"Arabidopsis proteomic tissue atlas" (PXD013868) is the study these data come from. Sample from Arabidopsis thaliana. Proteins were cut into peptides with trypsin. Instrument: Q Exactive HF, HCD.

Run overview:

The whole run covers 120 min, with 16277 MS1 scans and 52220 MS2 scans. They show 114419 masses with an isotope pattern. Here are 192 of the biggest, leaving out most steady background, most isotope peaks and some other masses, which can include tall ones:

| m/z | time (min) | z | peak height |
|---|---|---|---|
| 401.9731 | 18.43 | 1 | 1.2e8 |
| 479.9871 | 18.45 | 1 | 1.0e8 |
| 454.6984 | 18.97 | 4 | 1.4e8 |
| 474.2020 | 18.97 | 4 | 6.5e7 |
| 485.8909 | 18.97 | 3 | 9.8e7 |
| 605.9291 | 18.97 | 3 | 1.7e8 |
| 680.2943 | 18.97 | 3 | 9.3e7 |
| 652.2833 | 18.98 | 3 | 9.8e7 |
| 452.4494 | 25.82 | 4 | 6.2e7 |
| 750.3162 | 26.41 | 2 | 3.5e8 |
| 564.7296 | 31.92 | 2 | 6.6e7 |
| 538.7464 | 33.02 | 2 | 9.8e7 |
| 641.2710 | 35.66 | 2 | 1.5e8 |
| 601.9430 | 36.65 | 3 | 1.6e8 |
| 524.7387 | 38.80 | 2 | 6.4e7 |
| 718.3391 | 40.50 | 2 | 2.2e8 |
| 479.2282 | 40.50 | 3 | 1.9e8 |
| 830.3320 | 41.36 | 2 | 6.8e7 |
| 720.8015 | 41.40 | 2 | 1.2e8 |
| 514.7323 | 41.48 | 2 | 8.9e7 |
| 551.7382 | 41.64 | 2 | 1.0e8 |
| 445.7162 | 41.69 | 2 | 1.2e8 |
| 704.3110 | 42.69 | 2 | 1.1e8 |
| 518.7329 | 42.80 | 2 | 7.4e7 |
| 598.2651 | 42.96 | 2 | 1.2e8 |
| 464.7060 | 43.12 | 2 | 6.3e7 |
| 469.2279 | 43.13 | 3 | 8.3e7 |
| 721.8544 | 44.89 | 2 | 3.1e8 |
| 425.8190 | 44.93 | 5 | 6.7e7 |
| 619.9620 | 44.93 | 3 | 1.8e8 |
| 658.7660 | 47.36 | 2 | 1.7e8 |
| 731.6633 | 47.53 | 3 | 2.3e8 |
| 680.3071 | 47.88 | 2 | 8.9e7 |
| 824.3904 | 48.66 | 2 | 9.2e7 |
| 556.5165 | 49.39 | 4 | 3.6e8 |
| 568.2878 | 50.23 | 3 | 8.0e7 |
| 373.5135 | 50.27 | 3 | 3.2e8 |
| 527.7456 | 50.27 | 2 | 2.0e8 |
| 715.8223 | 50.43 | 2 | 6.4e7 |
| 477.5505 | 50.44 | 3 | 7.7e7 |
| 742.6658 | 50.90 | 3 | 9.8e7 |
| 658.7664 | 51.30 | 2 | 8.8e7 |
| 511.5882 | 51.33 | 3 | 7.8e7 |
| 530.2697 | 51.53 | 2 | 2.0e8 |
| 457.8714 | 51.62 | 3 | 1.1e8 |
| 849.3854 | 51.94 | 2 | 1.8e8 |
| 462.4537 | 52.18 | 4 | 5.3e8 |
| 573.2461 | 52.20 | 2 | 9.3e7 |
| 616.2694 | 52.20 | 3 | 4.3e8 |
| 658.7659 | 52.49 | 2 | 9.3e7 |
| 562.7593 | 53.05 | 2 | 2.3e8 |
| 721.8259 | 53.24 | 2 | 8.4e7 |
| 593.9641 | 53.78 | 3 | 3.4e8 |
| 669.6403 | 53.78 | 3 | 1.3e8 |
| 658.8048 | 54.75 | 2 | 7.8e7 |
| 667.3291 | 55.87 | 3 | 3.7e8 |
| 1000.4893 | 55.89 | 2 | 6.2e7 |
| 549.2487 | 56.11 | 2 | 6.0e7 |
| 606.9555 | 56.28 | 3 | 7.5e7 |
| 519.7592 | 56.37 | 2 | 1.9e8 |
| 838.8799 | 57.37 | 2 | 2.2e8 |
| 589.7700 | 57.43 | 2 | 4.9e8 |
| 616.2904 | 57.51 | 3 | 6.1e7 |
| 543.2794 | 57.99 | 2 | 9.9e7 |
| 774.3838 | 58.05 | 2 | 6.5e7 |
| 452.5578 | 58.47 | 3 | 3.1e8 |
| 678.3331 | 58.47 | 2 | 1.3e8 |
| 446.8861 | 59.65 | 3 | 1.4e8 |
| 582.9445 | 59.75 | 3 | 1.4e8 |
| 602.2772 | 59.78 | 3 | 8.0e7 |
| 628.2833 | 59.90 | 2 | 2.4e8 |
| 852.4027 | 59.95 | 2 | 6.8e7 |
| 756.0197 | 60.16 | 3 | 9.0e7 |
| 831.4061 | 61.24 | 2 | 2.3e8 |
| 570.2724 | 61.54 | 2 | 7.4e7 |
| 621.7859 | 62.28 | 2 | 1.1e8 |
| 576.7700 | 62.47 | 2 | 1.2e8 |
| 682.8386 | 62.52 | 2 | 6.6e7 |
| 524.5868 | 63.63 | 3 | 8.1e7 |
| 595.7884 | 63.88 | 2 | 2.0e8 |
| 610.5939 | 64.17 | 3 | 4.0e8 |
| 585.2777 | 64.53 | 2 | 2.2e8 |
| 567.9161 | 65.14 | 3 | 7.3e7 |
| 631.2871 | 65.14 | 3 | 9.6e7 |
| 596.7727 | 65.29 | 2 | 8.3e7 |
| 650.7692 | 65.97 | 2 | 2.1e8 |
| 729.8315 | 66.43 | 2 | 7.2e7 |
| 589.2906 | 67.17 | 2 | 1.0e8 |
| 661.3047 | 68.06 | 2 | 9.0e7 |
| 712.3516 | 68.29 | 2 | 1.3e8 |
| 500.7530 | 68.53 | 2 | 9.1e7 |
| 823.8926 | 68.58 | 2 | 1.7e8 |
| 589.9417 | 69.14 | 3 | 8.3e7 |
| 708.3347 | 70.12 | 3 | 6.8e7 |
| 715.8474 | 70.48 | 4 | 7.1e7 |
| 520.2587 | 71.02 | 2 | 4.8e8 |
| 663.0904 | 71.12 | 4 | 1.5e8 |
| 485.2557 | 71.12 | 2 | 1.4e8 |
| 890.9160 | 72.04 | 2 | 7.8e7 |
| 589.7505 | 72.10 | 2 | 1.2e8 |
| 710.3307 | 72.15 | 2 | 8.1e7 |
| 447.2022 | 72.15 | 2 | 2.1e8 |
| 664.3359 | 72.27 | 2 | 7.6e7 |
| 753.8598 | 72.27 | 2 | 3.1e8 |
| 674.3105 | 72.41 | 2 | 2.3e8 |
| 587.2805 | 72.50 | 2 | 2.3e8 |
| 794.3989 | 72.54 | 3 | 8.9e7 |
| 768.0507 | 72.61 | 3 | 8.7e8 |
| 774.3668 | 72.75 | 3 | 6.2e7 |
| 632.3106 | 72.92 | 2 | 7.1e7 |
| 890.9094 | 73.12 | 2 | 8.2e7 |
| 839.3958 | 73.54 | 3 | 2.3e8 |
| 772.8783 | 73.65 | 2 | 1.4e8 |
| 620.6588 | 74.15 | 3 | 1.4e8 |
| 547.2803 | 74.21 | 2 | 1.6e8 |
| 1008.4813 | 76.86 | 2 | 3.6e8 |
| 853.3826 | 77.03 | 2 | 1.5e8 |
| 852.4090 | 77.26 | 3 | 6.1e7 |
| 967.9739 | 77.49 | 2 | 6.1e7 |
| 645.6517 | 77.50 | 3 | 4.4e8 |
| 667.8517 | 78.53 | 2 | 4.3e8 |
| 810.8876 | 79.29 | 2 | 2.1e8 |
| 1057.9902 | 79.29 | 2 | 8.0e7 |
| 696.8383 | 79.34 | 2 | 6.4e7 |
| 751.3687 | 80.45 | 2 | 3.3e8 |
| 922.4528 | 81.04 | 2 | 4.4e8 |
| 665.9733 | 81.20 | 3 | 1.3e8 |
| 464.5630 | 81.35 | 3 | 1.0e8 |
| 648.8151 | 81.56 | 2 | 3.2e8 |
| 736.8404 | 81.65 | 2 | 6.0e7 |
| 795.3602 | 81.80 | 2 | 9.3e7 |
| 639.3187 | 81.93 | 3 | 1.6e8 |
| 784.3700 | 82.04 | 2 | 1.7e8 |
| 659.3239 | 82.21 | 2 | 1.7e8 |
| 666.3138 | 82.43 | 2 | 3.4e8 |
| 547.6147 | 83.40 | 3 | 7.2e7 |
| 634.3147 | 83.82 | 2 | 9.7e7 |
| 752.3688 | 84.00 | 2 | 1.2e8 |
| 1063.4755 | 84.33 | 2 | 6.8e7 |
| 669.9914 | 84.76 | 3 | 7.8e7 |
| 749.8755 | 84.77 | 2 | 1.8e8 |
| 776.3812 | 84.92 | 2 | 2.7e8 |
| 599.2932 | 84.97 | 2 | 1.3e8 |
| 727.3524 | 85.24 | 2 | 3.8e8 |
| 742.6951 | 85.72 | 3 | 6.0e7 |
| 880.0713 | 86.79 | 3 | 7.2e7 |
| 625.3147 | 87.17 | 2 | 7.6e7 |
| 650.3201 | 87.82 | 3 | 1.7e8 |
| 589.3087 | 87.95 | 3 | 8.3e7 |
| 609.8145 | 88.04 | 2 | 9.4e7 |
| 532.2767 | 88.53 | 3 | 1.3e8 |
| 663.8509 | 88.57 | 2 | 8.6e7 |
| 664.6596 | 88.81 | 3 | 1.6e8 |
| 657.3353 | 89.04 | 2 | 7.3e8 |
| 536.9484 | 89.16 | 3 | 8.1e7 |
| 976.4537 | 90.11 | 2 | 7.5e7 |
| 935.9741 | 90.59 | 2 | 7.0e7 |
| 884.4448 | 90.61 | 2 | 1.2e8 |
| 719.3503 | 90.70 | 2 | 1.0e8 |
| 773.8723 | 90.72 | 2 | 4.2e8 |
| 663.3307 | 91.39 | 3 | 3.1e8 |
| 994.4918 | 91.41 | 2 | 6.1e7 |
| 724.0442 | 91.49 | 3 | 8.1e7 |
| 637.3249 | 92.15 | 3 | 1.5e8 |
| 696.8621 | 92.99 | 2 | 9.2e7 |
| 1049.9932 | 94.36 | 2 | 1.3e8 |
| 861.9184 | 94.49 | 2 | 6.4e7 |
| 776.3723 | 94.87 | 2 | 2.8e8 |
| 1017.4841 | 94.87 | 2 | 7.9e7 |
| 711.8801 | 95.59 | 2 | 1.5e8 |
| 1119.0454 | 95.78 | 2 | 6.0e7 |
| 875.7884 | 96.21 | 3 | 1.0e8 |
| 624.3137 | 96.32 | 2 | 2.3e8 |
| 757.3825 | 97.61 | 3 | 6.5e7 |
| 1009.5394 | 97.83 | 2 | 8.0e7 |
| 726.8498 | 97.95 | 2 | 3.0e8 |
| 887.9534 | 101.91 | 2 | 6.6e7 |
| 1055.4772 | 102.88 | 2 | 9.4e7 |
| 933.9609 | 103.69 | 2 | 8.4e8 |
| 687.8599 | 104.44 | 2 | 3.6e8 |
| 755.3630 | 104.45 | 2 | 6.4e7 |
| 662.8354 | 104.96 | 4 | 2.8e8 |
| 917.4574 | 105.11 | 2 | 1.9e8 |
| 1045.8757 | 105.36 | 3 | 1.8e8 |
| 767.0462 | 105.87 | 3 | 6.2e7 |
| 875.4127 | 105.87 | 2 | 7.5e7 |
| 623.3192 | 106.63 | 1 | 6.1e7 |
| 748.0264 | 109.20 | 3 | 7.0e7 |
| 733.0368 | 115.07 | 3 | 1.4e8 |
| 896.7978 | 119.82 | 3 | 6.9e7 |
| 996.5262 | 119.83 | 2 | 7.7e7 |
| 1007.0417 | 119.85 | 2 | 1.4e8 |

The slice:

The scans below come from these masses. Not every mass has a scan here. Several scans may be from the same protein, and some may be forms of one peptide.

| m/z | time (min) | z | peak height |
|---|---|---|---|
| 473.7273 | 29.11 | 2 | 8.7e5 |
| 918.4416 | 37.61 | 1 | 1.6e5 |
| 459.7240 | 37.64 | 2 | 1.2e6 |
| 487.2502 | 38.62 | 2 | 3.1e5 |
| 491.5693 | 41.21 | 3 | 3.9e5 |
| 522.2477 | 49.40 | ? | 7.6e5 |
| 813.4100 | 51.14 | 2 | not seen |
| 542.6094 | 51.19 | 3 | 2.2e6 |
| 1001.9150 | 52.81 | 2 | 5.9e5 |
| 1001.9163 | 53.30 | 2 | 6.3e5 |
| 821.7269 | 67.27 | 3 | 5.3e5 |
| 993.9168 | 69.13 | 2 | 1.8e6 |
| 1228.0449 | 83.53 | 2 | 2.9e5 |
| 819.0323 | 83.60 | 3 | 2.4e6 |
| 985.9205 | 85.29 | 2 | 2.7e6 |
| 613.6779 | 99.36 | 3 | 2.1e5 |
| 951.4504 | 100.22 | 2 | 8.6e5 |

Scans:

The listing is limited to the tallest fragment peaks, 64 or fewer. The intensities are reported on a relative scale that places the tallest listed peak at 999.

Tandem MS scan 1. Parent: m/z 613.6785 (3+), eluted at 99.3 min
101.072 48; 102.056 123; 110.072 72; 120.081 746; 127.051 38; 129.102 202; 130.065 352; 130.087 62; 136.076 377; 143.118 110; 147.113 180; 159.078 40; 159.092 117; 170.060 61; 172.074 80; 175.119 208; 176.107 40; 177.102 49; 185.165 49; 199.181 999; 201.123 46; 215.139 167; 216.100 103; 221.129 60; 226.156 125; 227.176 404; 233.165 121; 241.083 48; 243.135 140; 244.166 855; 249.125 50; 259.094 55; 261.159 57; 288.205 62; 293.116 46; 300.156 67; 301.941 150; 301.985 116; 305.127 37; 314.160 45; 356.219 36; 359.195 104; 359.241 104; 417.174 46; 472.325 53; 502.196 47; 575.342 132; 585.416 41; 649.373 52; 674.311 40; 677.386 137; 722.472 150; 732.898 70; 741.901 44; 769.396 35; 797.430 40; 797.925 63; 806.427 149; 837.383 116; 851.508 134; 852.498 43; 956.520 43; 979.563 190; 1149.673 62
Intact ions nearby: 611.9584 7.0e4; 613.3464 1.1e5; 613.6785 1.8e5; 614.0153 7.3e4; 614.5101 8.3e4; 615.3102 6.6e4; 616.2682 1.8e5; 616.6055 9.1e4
Peptide call: LLEEGFGLQEHLLALR with an M+1 precursor [0.99]
Source protein: Indole-3-acetaldehyde oxidase (AT9943_LOCUS12657, A0A7G2ESF9)
Marked peaks:
ion	m/z
immonium Q	101.072
immonium E	102.056
immonium H	110.072
immonium F	120.081
y1	175.119
a2	199.181
int(LE-CO)	215.139
b2	227.176
int(EE-H2O)	241.083
int(LE)	243.135
int(EE)	259.094
y2	288.205
b3	356.219
y3	359.241
y4	472.325
y10^2+	575.342
y5	585.416
y12^2+	677.386
y6	722.472
y13-H2O^2+	732.898
y13^2+	741.901
y14-H2O^2+	797.430
y14-NH3^2+	797.925
y14^2+	806.427
y7	851.508
y8	979.563
y10	1149.673

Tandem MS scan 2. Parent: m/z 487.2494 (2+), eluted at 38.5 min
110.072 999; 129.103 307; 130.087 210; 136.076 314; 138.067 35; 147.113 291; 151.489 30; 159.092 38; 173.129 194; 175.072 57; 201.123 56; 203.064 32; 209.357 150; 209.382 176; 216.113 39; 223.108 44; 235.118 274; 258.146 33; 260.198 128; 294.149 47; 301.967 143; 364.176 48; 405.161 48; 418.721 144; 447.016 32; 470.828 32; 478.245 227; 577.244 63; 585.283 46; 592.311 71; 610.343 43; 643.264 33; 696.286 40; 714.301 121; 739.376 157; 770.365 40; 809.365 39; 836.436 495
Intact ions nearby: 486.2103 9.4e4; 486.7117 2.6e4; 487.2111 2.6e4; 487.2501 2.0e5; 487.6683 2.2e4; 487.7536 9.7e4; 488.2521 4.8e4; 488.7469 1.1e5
Peptide call: HPFC[Carbamidomethyl]TALK [0.99]
Source protein: NADH dehydrogenase [ubiquinone] iron-sulfur protein 1, mitochondrial (EMB1467, Q9FGI6)
Marked peaks:
ion	m/z
immonium H	110.072
y1-H2O	129.103
y1-NH3	130.087
y1	147.113
b2	235.118
y2	260.198
b3-H2O	364.176
int(PFC[Carbamidomethyl])	405.161
y7^2+	418.721
prec-H2O^2+	478.245
int(PFC[Carbamidomethyl]TA)	577.244
y5	592.311
b5	643.264
b6-H2O	696.286
b6	714.301
y6	739.376
b7-H2O	809.365
y7	836.436

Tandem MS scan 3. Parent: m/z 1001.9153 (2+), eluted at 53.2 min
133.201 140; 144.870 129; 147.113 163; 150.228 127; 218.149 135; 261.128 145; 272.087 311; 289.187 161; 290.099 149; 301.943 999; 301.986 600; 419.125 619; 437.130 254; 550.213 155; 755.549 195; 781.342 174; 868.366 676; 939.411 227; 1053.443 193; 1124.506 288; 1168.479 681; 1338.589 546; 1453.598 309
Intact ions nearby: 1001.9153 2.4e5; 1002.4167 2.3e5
Peptide call: DSSM[Oxidation]LDGLDNASSEM[Oxidation]EAAK [0.99]
Source protein: Inositol hexakisphosphate and diphosphoinositol-pentakisphosphate kinase VIP2 (VIP2, Q84WW3)
Marked peaks:
ion	m/z
y1	147.113
y2	218.149
int(M[Oxidation]L)	261.128
b3-H2O	272.087
y3	289.187
b3	290.099
b4-H2O	419.125
b4	437.130
b5	550.213
y7	781.342
y8	868.366
y9	939.411
y10	1053.443
y11	1168.479
y13	1338.589
y14	1453.598

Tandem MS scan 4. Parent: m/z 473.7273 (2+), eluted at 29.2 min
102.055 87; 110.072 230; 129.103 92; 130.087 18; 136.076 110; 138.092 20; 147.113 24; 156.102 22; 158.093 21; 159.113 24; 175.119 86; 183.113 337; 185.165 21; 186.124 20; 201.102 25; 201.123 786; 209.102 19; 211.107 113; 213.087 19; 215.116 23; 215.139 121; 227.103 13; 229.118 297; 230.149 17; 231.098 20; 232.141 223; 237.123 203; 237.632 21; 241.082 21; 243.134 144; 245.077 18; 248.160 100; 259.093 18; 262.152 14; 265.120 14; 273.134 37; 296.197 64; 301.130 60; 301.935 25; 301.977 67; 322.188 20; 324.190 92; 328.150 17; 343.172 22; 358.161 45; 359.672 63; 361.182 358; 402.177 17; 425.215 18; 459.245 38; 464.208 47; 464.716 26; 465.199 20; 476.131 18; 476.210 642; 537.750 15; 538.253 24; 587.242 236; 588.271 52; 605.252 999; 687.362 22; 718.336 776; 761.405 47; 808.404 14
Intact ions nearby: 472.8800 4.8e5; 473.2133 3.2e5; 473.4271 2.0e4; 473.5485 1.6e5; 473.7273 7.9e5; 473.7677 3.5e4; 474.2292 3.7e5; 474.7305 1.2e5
Peptide call: EVIEDEGR [0.99]
Source protein: Small ribosomal subunit protein uS11m (NFD3, Q8VZT8)
Marked peaks:
ion	m/z
a1	102.055
y1-NH3	158.093
y1	175.119
a2	201.123
b2-H2O	211.107
y2-NH3	215.116
int(IE-CO)	215.139
b2	229.118
y2	232.141
int(IE)	243.134
int(ED)	245.077
b3-H2O	324.190
y3-H2O	343.172
int(IED)	358.161
y6^2+	359.672
y3	361.182
y4	476.210
y5-H2O	587.242
y5	605.252
y6	718.336

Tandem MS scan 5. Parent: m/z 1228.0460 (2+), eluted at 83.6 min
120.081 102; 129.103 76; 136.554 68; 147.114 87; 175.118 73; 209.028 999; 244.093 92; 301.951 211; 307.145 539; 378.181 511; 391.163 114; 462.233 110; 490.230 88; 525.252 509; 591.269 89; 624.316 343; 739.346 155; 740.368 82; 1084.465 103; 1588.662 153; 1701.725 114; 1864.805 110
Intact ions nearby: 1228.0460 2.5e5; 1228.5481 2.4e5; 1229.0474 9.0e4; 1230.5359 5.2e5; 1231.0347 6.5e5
Peptide call: GEFGVTYLC[Carbamidomethyl]TDKETDDVFAC[Carbamidomethyl]K [0.99]
Source protein: Calcium-dependent protein kinase 32 (CPK32, Q6NLQ6)
Marked peaks:
ion	m/z
immonium F	120.081
y1-H2O	129.103
y1	147.114
y2	307.145
y3	378.181
b4	391.163
a5	462.233
b5	490.230
y4	525.252
b6	591.269
y5	624.316
y6	739.346
y9	1084.465
y13	1588.662
y14	1701.725
y15	1864.805

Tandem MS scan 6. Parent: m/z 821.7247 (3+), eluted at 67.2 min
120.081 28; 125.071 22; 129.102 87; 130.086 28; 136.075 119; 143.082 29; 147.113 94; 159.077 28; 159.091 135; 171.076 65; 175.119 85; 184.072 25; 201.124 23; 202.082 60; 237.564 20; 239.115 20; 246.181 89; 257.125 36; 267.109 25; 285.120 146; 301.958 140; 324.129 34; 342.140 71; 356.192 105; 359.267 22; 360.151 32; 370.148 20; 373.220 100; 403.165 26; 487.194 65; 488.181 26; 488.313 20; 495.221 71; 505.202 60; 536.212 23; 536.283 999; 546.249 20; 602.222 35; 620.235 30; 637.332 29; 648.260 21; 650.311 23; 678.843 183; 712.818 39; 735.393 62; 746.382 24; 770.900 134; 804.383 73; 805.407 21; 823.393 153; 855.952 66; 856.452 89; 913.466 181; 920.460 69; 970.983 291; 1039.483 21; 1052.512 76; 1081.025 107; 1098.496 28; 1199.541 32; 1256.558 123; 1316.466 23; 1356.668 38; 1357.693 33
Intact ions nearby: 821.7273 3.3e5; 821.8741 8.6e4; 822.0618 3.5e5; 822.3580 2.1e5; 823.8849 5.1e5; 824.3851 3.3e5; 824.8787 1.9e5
Peptide call: GGSTGYDN[Deamidated]AVALPAGGRGDEEELVK [0.95]
Source protein: Oxygen-evolving enhancer protein 1-1, chloroplastic (PSBO1, P23321)
Marked peaks:
ion	m/z
y1-H2O	129.102
y1-NH3	130.086
immonium Y	136.075
y1	147.113
b3-H2O	184.072
b3	202.082
y2	246.181
b4-H2O	285.120
b5-H2O	342.140
y3	359.267
b5	360.151
y4	488.313
b6-H2O	505.202
b7-H2O	620.235
y13^2+	678.843
y15^2+	770.900
y17^2+	855.952
y17^2+ isotope	856.452
y18^2+	913.466
y19^2+	970.983
y20^2+	1052.512
y21^2+	1081.025
y13	1356.668

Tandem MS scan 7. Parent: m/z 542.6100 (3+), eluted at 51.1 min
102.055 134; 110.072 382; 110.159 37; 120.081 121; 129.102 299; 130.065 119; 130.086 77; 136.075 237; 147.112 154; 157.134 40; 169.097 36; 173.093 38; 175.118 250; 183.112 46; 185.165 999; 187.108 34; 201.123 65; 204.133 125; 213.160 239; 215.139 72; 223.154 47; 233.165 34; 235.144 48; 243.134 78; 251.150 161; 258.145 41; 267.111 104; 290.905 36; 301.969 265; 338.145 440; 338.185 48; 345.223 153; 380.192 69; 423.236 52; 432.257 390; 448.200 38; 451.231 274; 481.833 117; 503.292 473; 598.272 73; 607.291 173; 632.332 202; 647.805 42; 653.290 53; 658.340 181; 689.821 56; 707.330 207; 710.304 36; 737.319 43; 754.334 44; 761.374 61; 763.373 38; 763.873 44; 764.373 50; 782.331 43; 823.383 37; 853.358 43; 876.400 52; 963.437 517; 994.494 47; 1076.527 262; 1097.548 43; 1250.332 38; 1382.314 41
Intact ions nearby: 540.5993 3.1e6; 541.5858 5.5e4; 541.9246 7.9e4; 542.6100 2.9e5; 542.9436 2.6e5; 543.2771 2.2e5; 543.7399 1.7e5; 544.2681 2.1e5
Peptide call: VIAEHLSDEEASGIR [0.99]
Source protein: Calcium-dependent protein kinase 32 (CPK32, Q6NLQ6)
Marked peaks:
ion	m/z
immonium E	102.055
immonium H	110.072
y1	175.118
int(LS-H2O)	183.112
a2	185.165
int(LS)	201.123
b2	213.160
int(HL-CO)	223.154
int(HL)	251.150
int(SGI)	258.145
int(AEH)	338.145
y3	345.223
int(EHL)	380.192
y4	432.257
int(IAEH)	451.231
y5	503.292
y11^2+	607.291
y6	632.332
y13^2+	707.330
y7	761.374
y14^2+	763.873
y14^2+ isotope	764.373
y8	876.400
y9	963.437
b9	994.494
y10	1076.527

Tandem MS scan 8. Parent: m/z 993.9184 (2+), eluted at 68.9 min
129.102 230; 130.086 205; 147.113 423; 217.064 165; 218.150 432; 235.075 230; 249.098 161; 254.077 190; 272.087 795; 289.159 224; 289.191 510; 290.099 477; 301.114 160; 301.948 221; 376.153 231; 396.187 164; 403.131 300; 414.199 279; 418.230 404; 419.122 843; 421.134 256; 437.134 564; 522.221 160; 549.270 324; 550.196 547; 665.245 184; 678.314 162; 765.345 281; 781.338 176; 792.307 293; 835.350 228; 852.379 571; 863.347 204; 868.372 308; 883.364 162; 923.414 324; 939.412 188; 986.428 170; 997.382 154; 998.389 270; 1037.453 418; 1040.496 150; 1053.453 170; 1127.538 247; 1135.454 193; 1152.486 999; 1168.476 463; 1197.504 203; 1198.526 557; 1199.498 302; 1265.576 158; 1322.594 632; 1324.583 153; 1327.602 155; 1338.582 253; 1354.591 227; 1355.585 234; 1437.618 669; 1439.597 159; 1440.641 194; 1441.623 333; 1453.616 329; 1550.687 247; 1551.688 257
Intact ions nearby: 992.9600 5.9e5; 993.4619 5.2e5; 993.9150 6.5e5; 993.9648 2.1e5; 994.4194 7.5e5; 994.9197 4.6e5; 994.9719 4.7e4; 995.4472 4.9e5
Compared with scan 3, the neutral mass is about 15.99 Da lighter. Recurring here: scan 3's b3, b4, y1, y2 and y3. Moved by the same mass: that scan's y7 to 765.345, y8 to 852.379, y9 to 923.414, y10 to 1037.453, y11 to 1152.486.
Peptide call: DSSM[Oxidation]LDGLDNASSEMEAAK [0.99]
Source protein: Inositol hexakisphosphate and diphosphoinositol-pentakisphosphate kinase VIP2 (VIP2, Q84WW3)
Marked peaks:
ion	m/z
y1-H2O	129.102
y1-NH3	130.086
y1	147.113
int(SM[Oxidation]-H2O)	217.064
y2	218.150
int(SM[Oxidation])	235.075
b3-H2O	272.087
y3	289.191
b3	290.099
int(DNA)	301.114
int(M[Oxidation]LD)	376.153
int(LDNA)	414.199
y4	418.230
b4-H2O	419.122
b4	437.134
y5	549.270
b6	665.245
y6	678.314
y7	765.345
b8	835.350
y8	852.379
y9	923.414
y10	1037.453
b11	1135.454
y11	1152.486
y12	1265.576
y13	1322.594
y14	1437.618
y15	1550.687
y15 isotope	1551.688

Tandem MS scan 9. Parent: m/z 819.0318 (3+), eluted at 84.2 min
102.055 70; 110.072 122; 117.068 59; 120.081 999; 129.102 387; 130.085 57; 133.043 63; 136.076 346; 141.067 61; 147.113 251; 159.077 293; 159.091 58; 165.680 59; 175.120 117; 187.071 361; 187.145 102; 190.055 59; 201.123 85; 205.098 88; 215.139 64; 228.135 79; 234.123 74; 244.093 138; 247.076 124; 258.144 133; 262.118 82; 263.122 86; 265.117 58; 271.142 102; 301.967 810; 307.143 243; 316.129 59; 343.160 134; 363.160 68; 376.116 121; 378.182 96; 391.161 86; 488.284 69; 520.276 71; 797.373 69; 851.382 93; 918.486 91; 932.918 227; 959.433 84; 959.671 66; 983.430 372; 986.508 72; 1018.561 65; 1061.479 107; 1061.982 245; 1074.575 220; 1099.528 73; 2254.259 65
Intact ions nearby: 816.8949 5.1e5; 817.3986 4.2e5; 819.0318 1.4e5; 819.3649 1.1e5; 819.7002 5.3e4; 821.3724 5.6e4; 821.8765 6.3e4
Same neutral mass as scan 5, at another charge. Recurring here: that scan's b4, y1, y2 and y3.
Peptide call: GEFGVTYLC[Carbamidomethyl]TDKETDDVFAC[Carbamidomethyl]K [0.90]
Source protein: Calcium-dependent protein kinase 32 (CPK32, Q6NLQ6)
Marked peaks:
ion	m/z
immonium E	102.055
immonium F	120.081
y1-H2O	129.102
y1-NH3	130.085
immonium C(cam)	133.043
immonium Y	136.076
y1	147.113
a2	159.077
b2	187.071
int(VT)	201.123
int(FG)	205.098
int(KE)	258.144
int(TY)	265.117
y2	307.143
b3-H2O	316.129
y3	378.182
b4	391.161
y14^2+	851.382
y15^2+	932.918
y16^2+	983.430
y18^2+	1061.479
y18^2+ isotope	1061.982

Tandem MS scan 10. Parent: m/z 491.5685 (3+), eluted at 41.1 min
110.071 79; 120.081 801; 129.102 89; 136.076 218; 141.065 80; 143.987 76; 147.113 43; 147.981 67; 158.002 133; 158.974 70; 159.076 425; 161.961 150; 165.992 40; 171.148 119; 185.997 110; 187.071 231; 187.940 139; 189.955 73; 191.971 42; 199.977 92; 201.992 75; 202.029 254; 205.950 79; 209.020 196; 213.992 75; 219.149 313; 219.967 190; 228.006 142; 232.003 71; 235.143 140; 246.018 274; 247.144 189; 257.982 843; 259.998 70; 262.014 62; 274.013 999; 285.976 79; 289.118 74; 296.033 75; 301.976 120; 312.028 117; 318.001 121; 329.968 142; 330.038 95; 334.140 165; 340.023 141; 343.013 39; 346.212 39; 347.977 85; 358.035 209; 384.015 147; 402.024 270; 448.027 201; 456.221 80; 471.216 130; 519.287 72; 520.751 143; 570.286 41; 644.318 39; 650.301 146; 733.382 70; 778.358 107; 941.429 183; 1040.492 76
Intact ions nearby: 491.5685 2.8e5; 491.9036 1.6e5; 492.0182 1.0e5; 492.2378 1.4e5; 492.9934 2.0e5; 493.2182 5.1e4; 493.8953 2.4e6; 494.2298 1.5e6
Peptide call: DAFVVYQGHHGDK [0.99]
Source protein: NADH dehydrogenase [ubiquinone] iron-sulfur protein 1, mitochondrial (EMB1467, Q9FGI6)
Marked peaks:
ion	m/z
immonium H	110.071
immonium F	120.081
y1-H2O	129.102
immonium Y	136.076
y1	147.113
a2	159.076
b2	187.071
b3	334.140
int(FVV)	346.212
y4	456.221
y8^2+	471.216
y9^2+	520.751
y10^2+	570.286
y6	650.301
y7	778.358
y8	941.429
y9	1040.492

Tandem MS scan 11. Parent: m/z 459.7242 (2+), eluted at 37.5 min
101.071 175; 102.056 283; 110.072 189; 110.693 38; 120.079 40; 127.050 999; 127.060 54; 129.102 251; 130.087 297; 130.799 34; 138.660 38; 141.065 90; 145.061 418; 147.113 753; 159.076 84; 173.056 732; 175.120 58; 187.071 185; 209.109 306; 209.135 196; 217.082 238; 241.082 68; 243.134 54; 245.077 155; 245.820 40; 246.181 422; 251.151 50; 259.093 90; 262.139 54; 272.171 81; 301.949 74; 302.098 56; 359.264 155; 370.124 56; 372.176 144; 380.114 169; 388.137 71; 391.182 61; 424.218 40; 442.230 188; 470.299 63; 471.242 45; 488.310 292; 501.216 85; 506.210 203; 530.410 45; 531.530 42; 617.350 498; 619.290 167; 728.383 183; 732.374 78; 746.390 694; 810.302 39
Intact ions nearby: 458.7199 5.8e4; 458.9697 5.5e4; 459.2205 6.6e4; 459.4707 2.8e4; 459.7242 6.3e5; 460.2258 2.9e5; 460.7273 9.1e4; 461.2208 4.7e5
Against scan 6, the neutral mass is about 1544.72 Da lighter. The peaks in common include that scan's y1, y2, y3 and y4.
Peptide call: GDEEELVK [0.99]
Source protein: Oxygen-evolving enhancer protein 1-1, chloroplastic (PSBO1, P23321)
Marked peaks:
ion	m/z
immonium E	102.056
y1-H2O	129.102
y1-NH3	130.087
a2	145.061
y1	147.113
b2	173.056
int(DE-CO)	217.082
int(EE-H2O)	241.082
int(EL)	243.134
int(DE)	245.077
y2	246.181
int(EE)	259.093
b3	302.098
y3	359.264
int(EEE-H2O)	370.124
int(EEL)	372.176
int(EEE)	388.137
y4-H2O	470.299
int(EELV)	471.242
y4	488.310
int(EEEL)	501.216
y5	617.350
y6-H2O	728.383
y6	746.390

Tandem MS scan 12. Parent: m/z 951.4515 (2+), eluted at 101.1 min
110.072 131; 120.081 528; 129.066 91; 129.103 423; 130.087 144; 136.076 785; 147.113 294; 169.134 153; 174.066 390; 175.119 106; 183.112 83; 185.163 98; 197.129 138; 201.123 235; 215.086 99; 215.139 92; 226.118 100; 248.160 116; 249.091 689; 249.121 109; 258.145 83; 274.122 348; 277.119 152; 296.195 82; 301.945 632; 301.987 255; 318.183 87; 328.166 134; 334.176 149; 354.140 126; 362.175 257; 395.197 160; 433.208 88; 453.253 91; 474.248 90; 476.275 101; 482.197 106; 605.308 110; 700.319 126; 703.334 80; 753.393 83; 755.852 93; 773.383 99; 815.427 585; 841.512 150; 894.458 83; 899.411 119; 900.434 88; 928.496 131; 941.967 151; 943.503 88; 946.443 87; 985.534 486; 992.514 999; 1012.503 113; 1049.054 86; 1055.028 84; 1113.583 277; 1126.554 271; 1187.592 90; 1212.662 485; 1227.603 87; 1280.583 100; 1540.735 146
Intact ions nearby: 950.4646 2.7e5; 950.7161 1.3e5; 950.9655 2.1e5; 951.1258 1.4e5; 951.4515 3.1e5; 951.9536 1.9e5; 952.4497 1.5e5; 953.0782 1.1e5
Peptide call: M[Oxidation]TLAEDVNLEEFVM[Oxidation]TK [0.85]; alternatively MTLSEDVNLEEFVM[Oxidation]TK [0.10]
Source protein: 26S proteasome regulatory subunit 4 homolog B (RPT2B, Q9SL67)
Marked peaks for the first candidate:
ion	m/z
immonium F	120.081
y1-H2O	129.103
y1-NH3	130.087
y1	147.113
y2	248.160
b2	249.091
a3	334.176
b3	362.175
y3	395.197
b4	433.208
y7	899.411
y8	1012.503
y9	1126.554
y13	1540.735

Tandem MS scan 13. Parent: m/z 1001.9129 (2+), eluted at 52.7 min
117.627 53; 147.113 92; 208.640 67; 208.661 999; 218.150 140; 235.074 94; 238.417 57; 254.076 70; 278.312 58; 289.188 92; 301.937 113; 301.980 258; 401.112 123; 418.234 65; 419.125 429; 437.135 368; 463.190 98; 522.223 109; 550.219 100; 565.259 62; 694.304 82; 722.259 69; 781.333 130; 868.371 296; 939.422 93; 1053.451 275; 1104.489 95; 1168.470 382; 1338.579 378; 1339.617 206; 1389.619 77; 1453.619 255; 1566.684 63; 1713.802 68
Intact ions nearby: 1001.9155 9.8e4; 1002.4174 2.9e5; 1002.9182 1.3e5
The same precursor as scan 3. The peaks in common include that scan's y3, y7, y8, y9, y10, y11, y13 and y14.
Peptide call: DSSM[Oxidation]LDGLDNASSEM[Oxidation]EAAK [0.99]
Source protein: Inositol hexakisphosphate and diphosphoinositol-pentakisphosphate kinase VIP2 (VIP2, Q84WW3)
Marked peaks:
ion	m/z
y1	147.113
y2	218.150
int(SM[Oxidation])	235.074
y3	289.188
y4	418.234
b4-H2O	419.125
b4	437.135
a5	522.223
b5	550.219
y5	565.259
y6	694.304
b7	722.259
y7	781.333
y8	868.371
y9	939.422
y10	1053.451
y11	1168.470
y13	1338.579
y14-CH4SO	1389.619
y14	1453.619
y15	1566.684

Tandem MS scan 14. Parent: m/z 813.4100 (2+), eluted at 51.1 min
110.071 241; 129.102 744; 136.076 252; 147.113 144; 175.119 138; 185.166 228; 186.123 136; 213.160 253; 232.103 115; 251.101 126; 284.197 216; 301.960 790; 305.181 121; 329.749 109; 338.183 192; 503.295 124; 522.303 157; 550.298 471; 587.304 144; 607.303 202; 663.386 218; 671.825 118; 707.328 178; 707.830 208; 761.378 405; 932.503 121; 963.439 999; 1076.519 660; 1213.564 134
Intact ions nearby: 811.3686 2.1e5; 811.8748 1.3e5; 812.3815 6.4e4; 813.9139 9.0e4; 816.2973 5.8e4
Same neutral mass as scan 7, in a different charge state and at about the same time. Shared peaks include scan 7's b2, y1, y5, y7, y9, y10 and y13^2+.
Peptide call: VIAEHLSDEEASGIR [0.99]
Source protein: Calcium-dependent protein kinase 32 (CPK32, Q6NLQ6)
Marked peaks:
ion	m/z
immonium H	110.071
y1	175.119
a2	185.166
b2	213.160
b3	284.197
int(HLS)	338.183
y5	503.295
a5	522.303
b5	550.298
b6	663.386
y13^2+	707.328
y13^2+ isotope	707.830
y7	761.378
y9	963.439
y10	1076.519

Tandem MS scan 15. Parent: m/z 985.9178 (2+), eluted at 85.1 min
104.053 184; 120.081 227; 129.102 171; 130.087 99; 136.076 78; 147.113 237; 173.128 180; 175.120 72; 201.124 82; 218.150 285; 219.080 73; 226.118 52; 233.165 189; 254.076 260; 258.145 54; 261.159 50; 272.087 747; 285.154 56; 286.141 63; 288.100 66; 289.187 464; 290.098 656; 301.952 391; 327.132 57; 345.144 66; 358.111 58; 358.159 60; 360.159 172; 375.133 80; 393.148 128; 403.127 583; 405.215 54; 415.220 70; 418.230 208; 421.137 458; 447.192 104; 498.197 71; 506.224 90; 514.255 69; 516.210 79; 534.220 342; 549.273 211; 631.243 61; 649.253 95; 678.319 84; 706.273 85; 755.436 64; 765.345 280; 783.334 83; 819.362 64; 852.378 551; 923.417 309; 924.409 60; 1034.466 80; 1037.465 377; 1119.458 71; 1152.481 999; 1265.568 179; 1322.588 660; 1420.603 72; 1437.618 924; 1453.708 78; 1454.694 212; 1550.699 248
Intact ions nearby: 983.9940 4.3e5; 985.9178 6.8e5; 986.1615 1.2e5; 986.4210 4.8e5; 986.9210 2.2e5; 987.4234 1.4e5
Compared with scan 8, the neutral mass is about 16.00 Da lighter. Shared peaks include that scan's y8, y9, y10, y11, y12, y13, y14 and y15. Shifted by that mass: scan 8's b4 to 421.137, b6 to 649.253, b8 to 819.362, b11 to 1119.458.
Peptide call: DSSMLDGLDNASSEMEAAK [0.99]
Source protein: Inositol hexakisphosphate and diphosphoinositol-pentakisphosphate kinase VIP2 (VIP2, Q84WW3)
Marked peaks:
ion	m/z
immonium M	104.053
y1-H2O	129.102
y1-NH3	130.087
y1	147.113
y2-NH3	201.124
y2	218.150
int(SM)	219.080
b3-H2O	272.087
int(LDG)	286.141
y3	289.187
b3	290.098
int(MLD)	360.159
b4-H2O	403.127
y4	418.230
b4	421.137
int(SMLD)	447.192
b5-H2O	516.210
b5	534.220
y5	549.273
b6-H2O	631.243
b6	649.253
y6	678.319
b7	706.273
y7	765.345
b8	819.362
y8	852.378
y9	923.417
y10	1037.465
b11	1119.458
y11	1152.481
y12	1265.568
y13	1322.588
y14-NH3	1420.603
y14	1437.618
y15	1550.699

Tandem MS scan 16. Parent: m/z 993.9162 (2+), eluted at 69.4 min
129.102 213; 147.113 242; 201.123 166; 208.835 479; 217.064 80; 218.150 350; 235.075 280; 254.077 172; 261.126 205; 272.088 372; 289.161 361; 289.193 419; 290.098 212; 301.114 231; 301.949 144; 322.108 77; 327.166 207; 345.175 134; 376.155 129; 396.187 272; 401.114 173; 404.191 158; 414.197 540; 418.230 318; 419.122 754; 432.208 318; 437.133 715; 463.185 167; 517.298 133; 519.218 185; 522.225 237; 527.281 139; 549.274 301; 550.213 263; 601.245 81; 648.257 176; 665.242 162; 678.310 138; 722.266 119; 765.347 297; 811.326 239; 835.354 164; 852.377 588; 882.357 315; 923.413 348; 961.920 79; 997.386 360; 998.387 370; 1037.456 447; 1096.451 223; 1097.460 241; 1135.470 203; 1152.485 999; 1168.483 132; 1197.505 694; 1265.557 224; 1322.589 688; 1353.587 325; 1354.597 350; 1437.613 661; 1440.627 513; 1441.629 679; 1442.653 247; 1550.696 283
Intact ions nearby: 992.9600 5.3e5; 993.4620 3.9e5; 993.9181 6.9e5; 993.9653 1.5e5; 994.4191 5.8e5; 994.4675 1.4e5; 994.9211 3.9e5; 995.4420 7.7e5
Same precursor as scan 8. Recurring here: scan 8's y8, y9, y10, y11, y12, y13, y14 and y15.
Peptide call: DSSM[Oxidation]LDGLDNASSEMEAAK [0.99]
Source protein: Inositol hexakisphosphate and diphosphoinositol-pentakisphosphate kinase VIP2 (VIP2, Q84WW3)
Marked peaks:
ion	m/z
y1-H2O	129.102
y1	147.113
y2-NH3	201.123
int(SM[Oxidation]-H2O)	217.064
y2	218.150
int(SM[Oxidation])	235.075
int(M[Oxidation]L)	261.126
b3-H2O	272.088
b3	290.098
int(DNA)	301.114
int(SSM[Oxidation])	322.108
int(M[Oxidation]LD)	376.155
int(LDNA)	414.197
y4	418.230
b4-H2O	419.122
b4	437.133
int(SM[Oxidation]LD)	463.185
a5	522.225
y5	549.274
b5	550.213
b6-CH4SO	601.245
b6	665.242
y6	678.310
b7	722.266
y7	765.347
b8	835.354
y8	852.377
y9	923.413
prec-CH4SO^2+	961.920
y10	1037.456
b11	1135.470
y11	1152.485
y12	1265.557
y13	1322.589
y14	1437.613
y15	1550.696
Probably mixed in: ISSGSISGVTVDAYEDDNR/2 at m/z 992.96, with y2 289.161, b4 345.175, y3 404.191, b5 432.208, y4 519.218, y5 648.257, y6 811.326, y7 882.357, y8 997.386, y9 1096.451, y10 1197.505, y12 1353.587, y13 1440.627

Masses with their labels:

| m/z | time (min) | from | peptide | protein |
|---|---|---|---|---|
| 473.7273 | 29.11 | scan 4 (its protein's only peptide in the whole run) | EVIEDEGR | NFD3 (rests on one peptide) |
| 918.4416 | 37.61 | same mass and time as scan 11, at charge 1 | GDEEELVK | PSBO1 |
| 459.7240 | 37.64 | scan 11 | GDEEELVK | PSBO1 |
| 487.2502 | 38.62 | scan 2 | HPFC[Carbamidomethyl]TALK | EMB1467 |
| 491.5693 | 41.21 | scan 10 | DAFVVYQGHHGDK | EMB1467 |
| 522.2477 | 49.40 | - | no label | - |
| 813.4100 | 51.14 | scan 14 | VIAEHLSDEEASGIR | CPK32 |
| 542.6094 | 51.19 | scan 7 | VIAEHLSDEEASGIR | CPK32 |
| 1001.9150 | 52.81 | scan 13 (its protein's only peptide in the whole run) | DSSM[Oxidation]LDGLDNASSEM[Oxidation]EAAK | VIP2 (rests on one peptide) |
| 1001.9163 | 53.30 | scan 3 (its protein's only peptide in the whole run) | DSSM[Oxidation]LDGLDNASSEM[Oxidation]EAAK | VIP2 (rests on one peptide) |
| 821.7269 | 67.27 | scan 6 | GGSTGYDN[Deamidated]AVALPAGGRGDEEELVK | PSBO1 |
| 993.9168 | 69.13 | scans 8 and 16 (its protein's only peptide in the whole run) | DSSM[Oxidation]LDGLDNASSEMEAAK | VIP2 (rests on one peptide) |
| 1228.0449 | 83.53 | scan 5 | GEFGVTYLC[Carbamidomethyl]TDKETDDVFAC[Carbamidomethyl]K | CPK32 |
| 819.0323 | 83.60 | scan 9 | GEFGVTYLC[Carbamidomethyl]TDKETDDVFAC[Carbamidomethyl]K | CPK32 |
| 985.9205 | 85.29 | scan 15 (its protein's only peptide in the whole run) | DSSMLDGLDNASSEMEAAK | VIP2 (rests on one peptide) |
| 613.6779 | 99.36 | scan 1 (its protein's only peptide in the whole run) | LLEEGFGLQEHLLALR with an M+1 precursor | Indole-3-acetaldehyde oxidase (A0A7G2ESF9) (rests on one peptide) |
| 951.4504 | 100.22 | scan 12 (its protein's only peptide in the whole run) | M[Oxidation]TLAEDVNLEEFVM[Oxidation]TK | RPT2B (rests on one peptide) |

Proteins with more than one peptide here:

- Scans 2 and 10: 2 peptides of NADH dehydrogenase [ubiquinone] iron-sulfur protein 1, mitochondrial (EMB1467, Q9FGI6). These scans cover residues 500-507 and 597-609 of its 748 residues.
- Scans 5, 7, 9 and 14: 2 peptides of Calcium-dependent protein kinase 32 (CPK32, Q6NLQ6). These scans cover residues 72-92 and 356-370 of its 538 residues.
- Scans 6 and 11: 2 peptides of Oxygen-evolving enhancer protein 1-1, chloroplastic (PSBO1, P23321). These scans cover residues 248-272 of its 332 residues.